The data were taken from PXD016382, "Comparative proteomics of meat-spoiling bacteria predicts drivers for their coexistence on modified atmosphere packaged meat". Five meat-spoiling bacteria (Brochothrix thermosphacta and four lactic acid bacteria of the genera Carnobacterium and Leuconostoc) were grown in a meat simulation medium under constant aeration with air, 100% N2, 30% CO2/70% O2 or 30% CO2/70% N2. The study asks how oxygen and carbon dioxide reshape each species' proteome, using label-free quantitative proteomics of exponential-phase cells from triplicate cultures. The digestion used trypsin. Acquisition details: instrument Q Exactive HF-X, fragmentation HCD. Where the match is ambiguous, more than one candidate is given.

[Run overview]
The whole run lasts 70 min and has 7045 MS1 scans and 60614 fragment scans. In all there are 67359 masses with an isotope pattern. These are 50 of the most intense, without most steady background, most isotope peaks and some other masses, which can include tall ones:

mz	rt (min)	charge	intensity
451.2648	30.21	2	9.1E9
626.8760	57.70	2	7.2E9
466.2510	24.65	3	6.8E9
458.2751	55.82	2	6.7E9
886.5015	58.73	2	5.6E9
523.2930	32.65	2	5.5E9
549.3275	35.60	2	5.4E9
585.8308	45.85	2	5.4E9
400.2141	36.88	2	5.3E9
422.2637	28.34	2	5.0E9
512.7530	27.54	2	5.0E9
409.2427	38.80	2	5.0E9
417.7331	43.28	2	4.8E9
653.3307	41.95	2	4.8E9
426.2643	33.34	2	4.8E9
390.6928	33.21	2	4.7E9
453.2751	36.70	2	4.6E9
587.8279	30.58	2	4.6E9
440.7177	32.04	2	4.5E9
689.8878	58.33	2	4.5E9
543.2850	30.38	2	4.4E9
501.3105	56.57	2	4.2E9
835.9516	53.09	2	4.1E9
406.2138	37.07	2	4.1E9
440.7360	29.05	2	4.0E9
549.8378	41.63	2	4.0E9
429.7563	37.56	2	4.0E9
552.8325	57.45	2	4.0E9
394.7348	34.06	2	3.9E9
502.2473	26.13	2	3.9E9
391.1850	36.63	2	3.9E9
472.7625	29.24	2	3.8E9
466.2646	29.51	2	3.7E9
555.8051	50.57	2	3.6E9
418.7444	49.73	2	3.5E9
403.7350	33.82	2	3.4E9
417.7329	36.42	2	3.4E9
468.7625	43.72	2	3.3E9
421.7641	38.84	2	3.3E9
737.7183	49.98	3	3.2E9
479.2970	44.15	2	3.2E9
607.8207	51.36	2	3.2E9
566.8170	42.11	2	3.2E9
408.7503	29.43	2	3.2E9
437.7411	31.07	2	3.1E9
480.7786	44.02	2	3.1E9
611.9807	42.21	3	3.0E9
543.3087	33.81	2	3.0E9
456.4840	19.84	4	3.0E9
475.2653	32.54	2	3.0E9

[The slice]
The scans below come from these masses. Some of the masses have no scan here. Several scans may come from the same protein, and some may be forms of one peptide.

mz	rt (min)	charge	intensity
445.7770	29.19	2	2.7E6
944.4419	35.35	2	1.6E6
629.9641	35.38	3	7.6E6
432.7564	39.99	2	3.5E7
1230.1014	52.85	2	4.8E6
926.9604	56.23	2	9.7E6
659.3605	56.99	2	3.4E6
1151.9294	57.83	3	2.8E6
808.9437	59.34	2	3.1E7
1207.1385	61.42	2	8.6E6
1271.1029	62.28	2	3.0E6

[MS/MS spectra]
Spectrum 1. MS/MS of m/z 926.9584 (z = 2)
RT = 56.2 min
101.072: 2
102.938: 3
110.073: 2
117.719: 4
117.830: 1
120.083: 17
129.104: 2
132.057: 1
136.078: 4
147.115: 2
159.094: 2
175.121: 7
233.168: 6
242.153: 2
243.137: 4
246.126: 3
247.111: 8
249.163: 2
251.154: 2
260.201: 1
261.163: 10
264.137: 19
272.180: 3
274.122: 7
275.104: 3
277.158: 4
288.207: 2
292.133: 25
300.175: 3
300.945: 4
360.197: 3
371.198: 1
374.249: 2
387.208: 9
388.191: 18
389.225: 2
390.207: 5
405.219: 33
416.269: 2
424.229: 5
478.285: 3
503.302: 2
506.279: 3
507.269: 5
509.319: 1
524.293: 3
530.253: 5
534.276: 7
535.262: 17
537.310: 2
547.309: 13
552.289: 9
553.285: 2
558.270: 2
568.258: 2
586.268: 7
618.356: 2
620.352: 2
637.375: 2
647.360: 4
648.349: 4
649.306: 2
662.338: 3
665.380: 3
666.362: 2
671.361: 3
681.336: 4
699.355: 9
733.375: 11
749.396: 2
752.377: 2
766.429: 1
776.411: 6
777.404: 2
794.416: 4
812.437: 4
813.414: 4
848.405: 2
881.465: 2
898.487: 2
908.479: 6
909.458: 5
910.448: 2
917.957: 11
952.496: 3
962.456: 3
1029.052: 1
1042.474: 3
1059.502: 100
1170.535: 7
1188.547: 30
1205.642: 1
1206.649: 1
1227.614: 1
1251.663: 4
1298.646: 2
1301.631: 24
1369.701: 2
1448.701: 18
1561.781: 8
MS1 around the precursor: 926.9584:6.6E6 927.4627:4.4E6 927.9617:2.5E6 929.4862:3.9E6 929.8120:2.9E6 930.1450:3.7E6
Ranked matches: {"QYLFLEPNDADMQIR": 0.99}
Ion assignments:
mz,ion
101.072,a1
120.083,imm(F)
136.078,imm(Y)
175.121,y1
233.168,int LF-CO
242.153,int QI
243.137,int LE
249.163,int YL-CO
261.163,int LF
264.137,a2
274.122,b2-H2O
275.104,b2-NH3
277.158,int YL
288.207,y2
292.133,b2
374.249,int LFL
387.208,b3-H2O
388.191,b3-NH3
390.207,int FLE
405.219,b3
416.269,y3
424.229,int YLF
524.293,a4
530.253,y9²⁺
534.276,b4-H2O
535.262,b4-NH3
537.310,int YLFL
547.309,y4
552.289,b4
586.268,y10-NH3²⁺
637.375,a5
647.360,b5-H2O
648.349,b5-NH3
662.338,y5
665.380,b5
733.375,y6
776.411,b6-H2O
794.416,b6
848.405,y7
917.957,precursor-H2O²⁺
962.456,y8
1042.474,y9-NH3
1059.502,y9
1170.535,y10-H2O
1188.547,y10
1301.631,y11
1448.701,y12
1561.781,y13

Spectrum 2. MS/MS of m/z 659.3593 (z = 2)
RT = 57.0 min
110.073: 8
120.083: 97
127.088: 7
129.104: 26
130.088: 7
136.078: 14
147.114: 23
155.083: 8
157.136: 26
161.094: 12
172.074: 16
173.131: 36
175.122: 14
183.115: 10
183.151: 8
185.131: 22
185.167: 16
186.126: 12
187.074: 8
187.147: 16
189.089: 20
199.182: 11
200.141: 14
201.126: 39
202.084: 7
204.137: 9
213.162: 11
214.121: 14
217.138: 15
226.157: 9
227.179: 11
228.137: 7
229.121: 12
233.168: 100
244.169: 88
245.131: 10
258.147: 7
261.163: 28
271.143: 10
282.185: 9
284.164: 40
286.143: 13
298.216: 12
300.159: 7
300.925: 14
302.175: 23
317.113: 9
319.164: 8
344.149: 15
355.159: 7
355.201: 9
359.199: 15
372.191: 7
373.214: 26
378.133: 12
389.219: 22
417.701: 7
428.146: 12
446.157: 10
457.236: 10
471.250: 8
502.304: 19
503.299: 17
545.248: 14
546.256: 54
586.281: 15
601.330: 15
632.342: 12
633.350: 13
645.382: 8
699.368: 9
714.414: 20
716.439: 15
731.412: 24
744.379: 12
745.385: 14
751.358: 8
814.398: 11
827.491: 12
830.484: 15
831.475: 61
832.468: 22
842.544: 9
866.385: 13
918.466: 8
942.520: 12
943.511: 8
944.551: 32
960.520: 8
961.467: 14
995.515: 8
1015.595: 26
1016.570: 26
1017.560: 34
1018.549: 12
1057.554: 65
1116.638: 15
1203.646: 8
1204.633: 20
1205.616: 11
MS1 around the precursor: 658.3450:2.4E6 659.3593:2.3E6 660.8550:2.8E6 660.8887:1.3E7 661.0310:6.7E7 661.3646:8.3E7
Ranked matches: {"IFN(+0.98)DILEIDPK": 0.98}
Ion assignments:
mz,ion
120.083,imm(F)
129.104,y1-H2O
130.088,y1-NH3
147.114,y1
226.157,y2-H2O
233.168,a2
244.169,y2
261.163,b2
344.149,int N(+0.98)DI
359.199,y3
378.133,int FN(+0.98)D
457.236,int N(+0.98)DIL
471.250,int DILE
601.330,y5
699.368,b6-H2O
714.414,y6
827.491,y7
942.520,y8
1057.554,y9
1204.633,y10

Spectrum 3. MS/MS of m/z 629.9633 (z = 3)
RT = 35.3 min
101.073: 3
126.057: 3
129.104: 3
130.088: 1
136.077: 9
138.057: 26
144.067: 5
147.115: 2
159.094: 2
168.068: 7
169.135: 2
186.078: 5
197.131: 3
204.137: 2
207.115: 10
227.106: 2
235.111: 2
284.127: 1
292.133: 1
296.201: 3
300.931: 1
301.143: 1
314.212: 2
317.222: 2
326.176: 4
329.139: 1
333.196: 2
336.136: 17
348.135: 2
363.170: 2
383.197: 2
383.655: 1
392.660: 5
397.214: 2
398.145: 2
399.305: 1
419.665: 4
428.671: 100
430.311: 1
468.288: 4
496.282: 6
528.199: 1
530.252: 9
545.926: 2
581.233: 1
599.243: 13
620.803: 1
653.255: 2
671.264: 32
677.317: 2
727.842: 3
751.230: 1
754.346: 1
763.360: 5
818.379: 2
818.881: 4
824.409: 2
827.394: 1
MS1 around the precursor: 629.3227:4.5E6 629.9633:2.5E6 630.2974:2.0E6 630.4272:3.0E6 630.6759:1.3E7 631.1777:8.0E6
Ranked matches: {"AYQATGNDDKAQEYWK": 0.90}
Ion assignments:
mz,ion
101.073,imm(Q)
129.104,y1-H2O
130.088,y1-NH3
136.077,imm(Y)
147.115,y1
159.094,imm(W)
207.115,a2
235.111,b2
333.196,y2
363.170,b3
677.317,y11²⁺
727.842,y12²⁺
763.360,y13²⁺
818.379,y14-H2O²⁺
818.881,y14-NH3²⁺
824.409,y6
827.394,y14²⁺

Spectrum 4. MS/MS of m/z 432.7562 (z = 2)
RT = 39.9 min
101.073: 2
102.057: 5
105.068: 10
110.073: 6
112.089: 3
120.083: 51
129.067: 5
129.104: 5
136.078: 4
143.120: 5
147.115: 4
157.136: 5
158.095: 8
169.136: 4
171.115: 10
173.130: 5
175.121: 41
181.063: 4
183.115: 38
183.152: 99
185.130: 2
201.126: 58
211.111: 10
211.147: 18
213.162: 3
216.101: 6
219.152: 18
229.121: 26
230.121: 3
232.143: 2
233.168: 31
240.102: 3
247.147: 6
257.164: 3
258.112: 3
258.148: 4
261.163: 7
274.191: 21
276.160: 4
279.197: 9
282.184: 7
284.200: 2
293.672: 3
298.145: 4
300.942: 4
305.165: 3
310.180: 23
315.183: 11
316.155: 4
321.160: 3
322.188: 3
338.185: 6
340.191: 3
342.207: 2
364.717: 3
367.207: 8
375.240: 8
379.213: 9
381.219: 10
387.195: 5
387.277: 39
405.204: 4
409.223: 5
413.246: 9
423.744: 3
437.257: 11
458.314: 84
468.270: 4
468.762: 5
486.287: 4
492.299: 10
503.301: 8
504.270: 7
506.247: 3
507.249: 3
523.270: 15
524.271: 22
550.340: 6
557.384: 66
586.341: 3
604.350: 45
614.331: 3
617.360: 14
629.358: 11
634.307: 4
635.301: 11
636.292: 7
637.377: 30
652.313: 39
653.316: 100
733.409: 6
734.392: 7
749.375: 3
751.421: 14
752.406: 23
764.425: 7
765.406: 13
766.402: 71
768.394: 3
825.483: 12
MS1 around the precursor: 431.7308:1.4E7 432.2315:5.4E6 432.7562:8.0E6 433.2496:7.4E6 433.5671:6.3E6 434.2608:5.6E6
Ranked matches: {"LFTQSLR": 0.95}
Ion assignments:
mz,ion
101.073,imm(Q)
112.089,imm(R-NH3)
120.083,imm(F)
158.095,y1-NH3
175.121,y1
233.168,a2
261.163,b2
293.672,y5-H2O²⁺
367.207,y6-H2O²⁺
375.240,y3
503.301,y4
586.341,y5-H2O
604.350,y5
733.409,y6-H2O
734.392,y6-NH3
751.421,y6
Another precursor seems to contribute: LDSLVYR, 2+, precursor 433.25. Ions: b2 229.121, b3 316.155, y2 338.185, y3 437.257, y4 550.340, y5 637.377, y6 752.406

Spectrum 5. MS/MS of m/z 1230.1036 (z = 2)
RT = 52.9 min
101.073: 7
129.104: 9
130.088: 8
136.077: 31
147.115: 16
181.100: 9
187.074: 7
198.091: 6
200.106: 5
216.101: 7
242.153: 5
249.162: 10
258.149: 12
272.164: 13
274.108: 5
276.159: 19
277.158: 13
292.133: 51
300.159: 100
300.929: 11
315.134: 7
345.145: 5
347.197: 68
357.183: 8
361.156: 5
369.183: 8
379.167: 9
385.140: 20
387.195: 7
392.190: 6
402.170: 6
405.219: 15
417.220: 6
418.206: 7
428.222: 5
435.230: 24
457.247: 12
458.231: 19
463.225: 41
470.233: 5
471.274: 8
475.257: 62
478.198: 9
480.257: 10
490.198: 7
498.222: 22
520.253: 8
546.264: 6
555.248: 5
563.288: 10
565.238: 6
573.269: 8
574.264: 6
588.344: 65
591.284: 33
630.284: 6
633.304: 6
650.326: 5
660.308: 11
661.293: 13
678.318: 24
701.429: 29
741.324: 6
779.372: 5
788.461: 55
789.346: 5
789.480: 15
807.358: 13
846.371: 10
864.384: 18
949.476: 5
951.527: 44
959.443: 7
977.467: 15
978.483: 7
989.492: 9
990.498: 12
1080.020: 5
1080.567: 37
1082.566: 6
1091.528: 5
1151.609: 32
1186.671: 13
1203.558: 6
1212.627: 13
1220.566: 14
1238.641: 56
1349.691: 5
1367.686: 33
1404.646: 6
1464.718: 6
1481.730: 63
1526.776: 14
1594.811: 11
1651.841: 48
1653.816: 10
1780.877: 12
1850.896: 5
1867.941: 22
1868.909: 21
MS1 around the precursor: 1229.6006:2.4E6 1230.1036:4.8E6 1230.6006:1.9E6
Ranked matches: {"ADIYQSEGLNESAEYSLLQAEK as its M+1 isotope": 0.99}
Ion assignments:
mz,ion
101.073,imm(Q)
129.104,y1-H2O
130.088,y1-NH3
136.077,imm(Y)
147.115,y1
187.074,b2
198.091,int QS-H2O
200.106,int QA
216.101,int QS
242.153,int LQ
249.162,int IY-CO
258.149,y2-H2O
272.164,a3
274.108,int SEG
276.159,y2
277.158,int IY
292.133,int YQ
300.159,b3
345.145,int QSE
347.197,y3
357.183,int LNE
361.156,int YQS-H2O
379.167,int YQS
387.195,int SEGL
402.170,int QSEG
405.219,int IYQ
435.230,a4
457.247,y4-H2O
458.231,y4-NH3
463.225,b4
475.257,y4
563.288,a5
573.269,b5-H2O
588.344,y5
591.284,b5
650.326,a6
660.308,b6-H2O
661.293,b6-NH3
678.318,b6
701.429,y6
779.372,a7
788.461,y7
789.346,b7-H2O
807.358,b7
846.371,b8-H2O
864.384,b8
949.476,a9
951.527,y8
977.467,b9
989.492,y18-H2O²⁺
1080.020,y19²⁺
1080.567,y9
1151.609,y10
1220.566,b11
1238.641,y11
1367.686,y12
1481.730,y13
1594.811,y14
1651.841,y15
1780.877,y16
1850.896,y17-NH3

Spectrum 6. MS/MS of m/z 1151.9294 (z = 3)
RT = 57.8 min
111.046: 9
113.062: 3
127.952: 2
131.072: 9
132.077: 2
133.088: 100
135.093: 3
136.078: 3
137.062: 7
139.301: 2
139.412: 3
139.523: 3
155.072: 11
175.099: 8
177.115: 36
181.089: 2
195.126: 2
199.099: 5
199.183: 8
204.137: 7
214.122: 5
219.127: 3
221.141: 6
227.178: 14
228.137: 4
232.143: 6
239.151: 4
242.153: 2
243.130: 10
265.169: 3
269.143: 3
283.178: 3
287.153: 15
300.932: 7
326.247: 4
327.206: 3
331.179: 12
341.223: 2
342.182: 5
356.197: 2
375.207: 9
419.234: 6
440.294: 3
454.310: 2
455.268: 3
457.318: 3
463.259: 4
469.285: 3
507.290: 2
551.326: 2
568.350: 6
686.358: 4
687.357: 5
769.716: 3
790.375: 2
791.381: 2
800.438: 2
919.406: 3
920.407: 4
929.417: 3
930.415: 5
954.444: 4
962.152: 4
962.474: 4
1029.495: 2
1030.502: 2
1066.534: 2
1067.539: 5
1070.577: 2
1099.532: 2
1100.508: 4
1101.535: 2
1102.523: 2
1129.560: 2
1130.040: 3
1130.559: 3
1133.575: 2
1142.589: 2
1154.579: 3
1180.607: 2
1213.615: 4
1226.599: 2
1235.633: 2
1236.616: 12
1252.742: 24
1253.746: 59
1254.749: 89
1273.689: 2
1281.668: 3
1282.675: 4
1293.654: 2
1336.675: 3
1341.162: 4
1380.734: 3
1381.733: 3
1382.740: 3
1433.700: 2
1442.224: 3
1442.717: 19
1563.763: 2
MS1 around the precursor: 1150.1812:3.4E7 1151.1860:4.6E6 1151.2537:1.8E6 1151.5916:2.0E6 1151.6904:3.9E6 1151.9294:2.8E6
Ranked matches: unidentified

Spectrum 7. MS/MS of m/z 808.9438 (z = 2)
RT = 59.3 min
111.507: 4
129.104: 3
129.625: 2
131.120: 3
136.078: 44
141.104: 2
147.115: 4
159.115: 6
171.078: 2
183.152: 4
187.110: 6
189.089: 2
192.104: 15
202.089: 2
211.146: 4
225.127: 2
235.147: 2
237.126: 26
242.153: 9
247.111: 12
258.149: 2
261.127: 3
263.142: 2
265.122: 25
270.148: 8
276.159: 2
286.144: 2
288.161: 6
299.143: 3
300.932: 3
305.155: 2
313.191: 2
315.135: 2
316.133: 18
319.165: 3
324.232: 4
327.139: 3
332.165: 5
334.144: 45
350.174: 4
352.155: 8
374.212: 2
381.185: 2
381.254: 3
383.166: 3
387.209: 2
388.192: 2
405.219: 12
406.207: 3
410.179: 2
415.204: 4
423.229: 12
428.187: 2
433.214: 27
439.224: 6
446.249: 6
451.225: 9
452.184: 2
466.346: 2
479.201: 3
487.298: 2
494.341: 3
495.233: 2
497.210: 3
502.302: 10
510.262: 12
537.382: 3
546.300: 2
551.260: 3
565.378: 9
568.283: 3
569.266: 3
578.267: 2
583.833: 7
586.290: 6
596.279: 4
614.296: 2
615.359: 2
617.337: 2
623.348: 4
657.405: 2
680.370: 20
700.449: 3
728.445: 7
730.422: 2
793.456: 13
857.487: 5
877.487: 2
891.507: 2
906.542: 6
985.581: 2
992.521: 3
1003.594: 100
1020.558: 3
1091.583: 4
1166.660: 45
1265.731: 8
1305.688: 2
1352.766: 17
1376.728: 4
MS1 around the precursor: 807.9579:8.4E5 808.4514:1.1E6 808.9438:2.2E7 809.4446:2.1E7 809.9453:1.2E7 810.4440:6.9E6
Ranked matches: {"YTSVYPLLGLAYEK": 0.99}
Ion assignments:
mz,ion
129.104,y1-H2O
136.078,imm(Y)
147.115,y1
159.115,int SV-CO
171.078,int TS-H2O
183.152,int PL-CO
187.110,int SV
189.089,int TS
211.146,int PL
235.147,int VY-CO
237.126,a2
242.153,int GLA
247.111,b2-H2O
258.149,y2-H2O
261.127,int YP
263.142,int VY
265.122,b2
270.148,int TSV-H2O
276.159,y2
288.161,int TSV
324.232,int PLL
332.165,int SVY-H2O
334.144,b3-H2O
350.174,int SVY
352.155,b3
374.212,int YPL
381.254,int PLLG
405.219,int GLAY
423.229,a4
433.214,b4-H2O
439.224,y3
451.225,b4
487.298,int YPLL
494.341,int PLLGL
502.302,y9²⁺
510.262,y4
565.378,int PLLGLA
583.833,y10²⁺
596.279,b5-H2O
614.296,b5
623.348,y5
680.370,y6
793.456,y7
906.542,y8
985.581,y9-H2O
1003.594,y9
1166.660,y10
1265.731,y11
1352.766,y12

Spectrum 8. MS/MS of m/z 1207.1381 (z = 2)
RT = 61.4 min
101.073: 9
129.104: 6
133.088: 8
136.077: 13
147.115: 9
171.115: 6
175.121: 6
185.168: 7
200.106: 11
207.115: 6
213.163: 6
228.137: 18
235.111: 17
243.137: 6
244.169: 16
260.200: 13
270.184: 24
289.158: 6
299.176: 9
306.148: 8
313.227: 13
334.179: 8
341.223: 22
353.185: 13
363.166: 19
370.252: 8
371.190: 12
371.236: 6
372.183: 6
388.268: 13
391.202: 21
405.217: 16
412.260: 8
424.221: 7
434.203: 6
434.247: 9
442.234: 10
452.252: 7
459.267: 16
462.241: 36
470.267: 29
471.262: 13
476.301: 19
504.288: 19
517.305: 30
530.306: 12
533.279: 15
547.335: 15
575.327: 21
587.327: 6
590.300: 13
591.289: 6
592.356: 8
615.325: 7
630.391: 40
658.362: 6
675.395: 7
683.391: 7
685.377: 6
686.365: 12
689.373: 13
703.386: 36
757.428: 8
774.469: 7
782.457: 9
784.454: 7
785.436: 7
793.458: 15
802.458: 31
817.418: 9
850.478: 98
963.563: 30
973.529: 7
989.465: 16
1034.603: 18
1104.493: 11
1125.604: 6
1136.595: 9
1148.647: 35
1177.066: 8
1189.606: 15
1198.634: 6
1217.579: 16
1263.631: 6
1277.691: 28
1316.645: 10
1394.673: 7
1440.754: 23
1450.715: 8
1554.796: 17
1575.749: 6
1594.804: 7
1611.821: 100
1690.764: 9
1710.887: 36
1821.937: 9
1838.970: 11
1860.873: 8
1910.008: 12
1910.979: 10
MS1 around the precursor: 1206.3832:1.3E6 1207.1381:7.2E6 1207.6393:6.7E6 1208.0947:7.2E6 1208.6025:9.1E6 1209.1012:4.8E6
Ranked matches: {"IGVAYAQVGNYENAIGYLEQIK": 0.99}
Ion assignments:
mz,ion
101.073,imm(Q)
129.104,y1-H2O
136.077,imm(Y)
147.115,y1
171.115,b2
200.106,int AQ
207.115,int AY-CO
228.137,int QV
235.111,int AY
243.137,int LE
260.200,y2
270.184,b3
299.176,int AQV
306.148,int AYA
313.227,a4
334.179,int VAY
341.223,b4
370.252,y3-H2O
371.236,y3-NH3
391.202,int GVAY
405.217,int VAYA
462.241,int YAQV
504.288,b5
517.305,y4
547.335,a6
575.327,b6
630.391,y5
675.395,a7
685.377,b7-H2O
686.365,b7-NH3
703.386,b7
785.436,b8-NH3
793.458,y6
802.458,b8
850.478,y7
963.563,y8
973.529,b10
1034.603,y9
1136.595,b11
1148.647,y10
1198.634,precursor-NH3²⁺
1277.691,y11
1440.754,y12
1450.715,b14
1554.796,y13
1594.804,y14-NH3
1611.821,y14
1710.887,y15
1821.937,y16-NH3

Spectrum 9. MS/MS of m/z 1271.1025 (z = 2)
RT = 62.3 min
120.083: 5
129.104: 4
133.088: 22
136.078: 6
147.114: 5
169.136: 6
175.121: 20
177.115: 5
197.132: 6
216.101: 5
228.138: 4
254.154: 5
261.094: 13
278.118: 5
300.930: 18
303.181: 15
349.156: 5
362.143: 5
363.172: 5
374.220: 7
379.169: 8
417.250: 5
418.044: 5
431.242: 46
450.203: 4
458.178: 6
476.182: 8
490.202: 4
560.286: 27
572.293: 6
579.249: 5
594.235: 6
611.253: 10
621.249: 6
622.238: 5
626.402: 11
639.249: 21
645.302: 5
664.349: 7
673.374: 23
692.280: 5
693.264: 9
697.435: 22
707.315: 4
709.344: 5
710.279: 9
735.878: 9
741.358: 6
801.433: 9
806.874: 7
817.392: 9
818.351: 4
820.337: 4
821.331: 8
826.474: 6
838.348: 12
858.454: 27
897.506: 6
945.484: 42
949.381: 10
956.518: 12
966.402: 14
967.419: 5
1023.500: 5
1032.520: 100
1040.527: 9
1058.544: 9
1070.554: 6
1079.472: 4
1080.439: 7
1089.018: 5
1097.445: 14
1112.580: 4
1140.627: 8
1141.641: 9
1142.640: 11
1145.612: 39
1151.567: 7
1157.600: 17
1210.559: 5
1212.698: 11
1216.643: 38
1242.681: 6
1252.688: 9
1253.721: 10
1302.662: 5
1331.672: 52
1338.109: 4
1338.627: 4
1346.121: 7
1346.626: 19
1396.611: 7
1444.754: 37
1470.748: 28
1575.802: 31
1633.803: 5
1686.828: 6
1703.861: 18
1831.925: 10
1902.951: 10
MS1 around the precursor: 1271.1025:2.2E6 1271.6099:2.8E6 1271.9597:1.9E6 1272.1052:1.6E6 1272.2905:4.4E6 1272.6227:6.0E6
Ranked matches: {"METNYAQQMLDALSSGQLEGAQR": 0.99}
Ion assignments:
mz,ion
136.078,imm(Y)
175.121,y1
216.101,int TN
261.094,b2
278.118,int NY
303.181,y2
349.156,int NYA
362.143,b3
363.172,int YAQ
374.220,y3
379.169,int TNY
431.242,y4
450.203,int TNYA
458.178,b4-H2O
476.182,b4
560.286,y5
611.253,a5
621.249,b5-H2O
639.249,b5
673.374,y6
692.280,b6-H2O
693.264,b6-NH3
801.433,y7
820.337,b7-H2O
821.331,b7-NH3
838.348,b7
858.454,y8
945.484,y9
949.381,b8-NH3
966.402,b8
1032.520,y10
1080.439,b9-NH3
1097.445,b9
1145.612,y11
1216.643,y12
1331.672,y13
1396.611,b12
1444.754,y14
1575.802,y15
1686.828,y16-NH3
1703.861,y16
1831.925,y17
1902.951,y18

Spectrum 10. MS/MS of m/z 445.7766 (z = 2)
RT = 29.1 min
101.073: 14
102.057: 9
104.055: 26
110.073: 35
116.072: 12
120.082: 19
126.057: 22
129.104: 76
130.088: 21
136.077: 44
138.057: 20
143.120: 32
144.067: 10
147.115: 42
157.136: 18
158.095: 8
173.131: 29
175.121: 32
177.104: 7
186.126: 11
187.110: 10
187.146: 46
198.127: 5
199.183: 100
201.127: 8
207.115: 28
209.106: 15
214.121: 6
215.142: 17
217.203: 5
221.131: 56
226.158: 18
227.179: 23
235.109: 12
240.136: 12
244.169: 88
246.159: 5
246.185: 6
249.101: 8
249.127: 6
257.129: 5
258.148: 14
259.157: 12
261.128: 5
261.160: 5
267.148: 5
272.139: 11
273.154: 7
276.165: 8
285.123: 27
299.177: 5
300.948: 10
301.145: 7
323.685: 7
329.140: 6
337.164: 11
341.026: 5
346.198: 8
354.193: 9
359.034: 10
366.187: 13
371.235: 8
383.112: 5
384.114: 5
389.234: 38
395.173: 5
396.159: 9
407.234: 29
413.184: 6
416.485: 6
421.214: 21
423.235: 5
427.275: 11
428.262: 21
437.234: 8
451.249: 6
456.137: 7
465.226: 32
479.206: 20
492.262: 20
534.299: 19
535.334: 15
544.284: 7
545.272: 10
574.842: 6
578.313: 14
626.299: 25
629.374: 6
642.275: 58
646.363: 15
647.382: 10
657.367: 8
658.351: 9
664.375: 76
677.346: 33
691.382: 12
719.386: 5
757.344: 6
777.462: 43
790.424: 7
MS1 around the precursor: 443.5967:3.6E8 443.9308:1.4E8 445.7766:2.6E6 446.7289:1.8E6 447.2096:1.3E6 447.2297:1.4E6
Ranked matches: {"LLEKYPK": 0.98}
Ion assignments:
mz,ion
102.057,imm(E)
129.104,y1-H2O
130.088,y1-NH3
136.077,imm(Y)
147.115,y1
199.183,a2
226.158,y2-H2O
227.179,b2
244.169,y2
323.685,y5-H2O²⁺
371.235,int LEK
389.234,y6²⁺
407.234,y3
421.214,int EKY
534.299,int LEKY
535.334,y4
629.374,b5-H2O
646.363,y5-H2O
647.382,b5
664.375,y5
777.462,y6
Another precursor seems to contribute: AHQQLMGGVQHE, 3+, precursor 445.55. Ions: b2 209.106, y2 285.123, b3 337.164, y3 413.184, b4 465.226, b5 578.313, y6 626.299, y7 757.344

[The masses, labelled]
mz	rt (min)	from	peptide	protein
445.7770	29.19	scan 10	LLEKYPK	Tetratricopeptide repeat protein (A0A9Q3SZN8)
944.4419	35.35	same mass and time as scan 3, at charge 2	AYQATGNDDKAQEYWK	Tetratricopeptide repeat protein (A0A9Q3SZN8)
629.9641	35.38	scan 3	AYQATGNDDKAQEYWK	Tetratricopeptide repeat protein (A0A9Q3SZN8)
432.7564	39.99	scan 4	LFTQSLR	Tetratricopeptide repeat protein (A0A9Q3SZN8)
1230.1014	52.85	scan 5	ADIYQSEGLNESAEYSLLQAEK as its M+1 isotope	Tetratricopeptide repeat protein (A0A9Q3SZN8)
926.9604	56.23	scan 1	QYLFLEPNDADMQIR	Tetratricopeptide repeat protein (A0A9Q3SZN8)
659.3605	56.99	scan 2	IFN(+0.98)DILEIDPK	Tetratricopeptide repeat protein (A0A9Q3SZN8)
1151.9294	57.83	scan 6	not assigned	-
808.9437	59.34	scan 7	YTSVYPLLGLAYEK	Tetratricopeptide repeat protein (A0A9Q3SZN8)
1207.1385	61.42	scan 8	IGVAYAQVGNYENAIGYLEQIK	Tetratricopeptide repeat protein (A0A9Q3SZN8)
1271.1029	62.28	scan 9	METNYAQQMLDALSSGQLEGAQR	Tetratricopeptide repeat protein (A0A9Q3SZN8)

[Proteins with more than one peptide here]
- Scans 1, 2, 3, 4, 5, 7, 8, 9 and 10: 9 peptides of Tetratricopeptide repeat protein (KIJ12_07775, A0A9Q3SZN8). These scans cover residues 1-30, 60-66, 109-130, 179-200, 228-252, 351-366 and 401-415 of its 421 residues.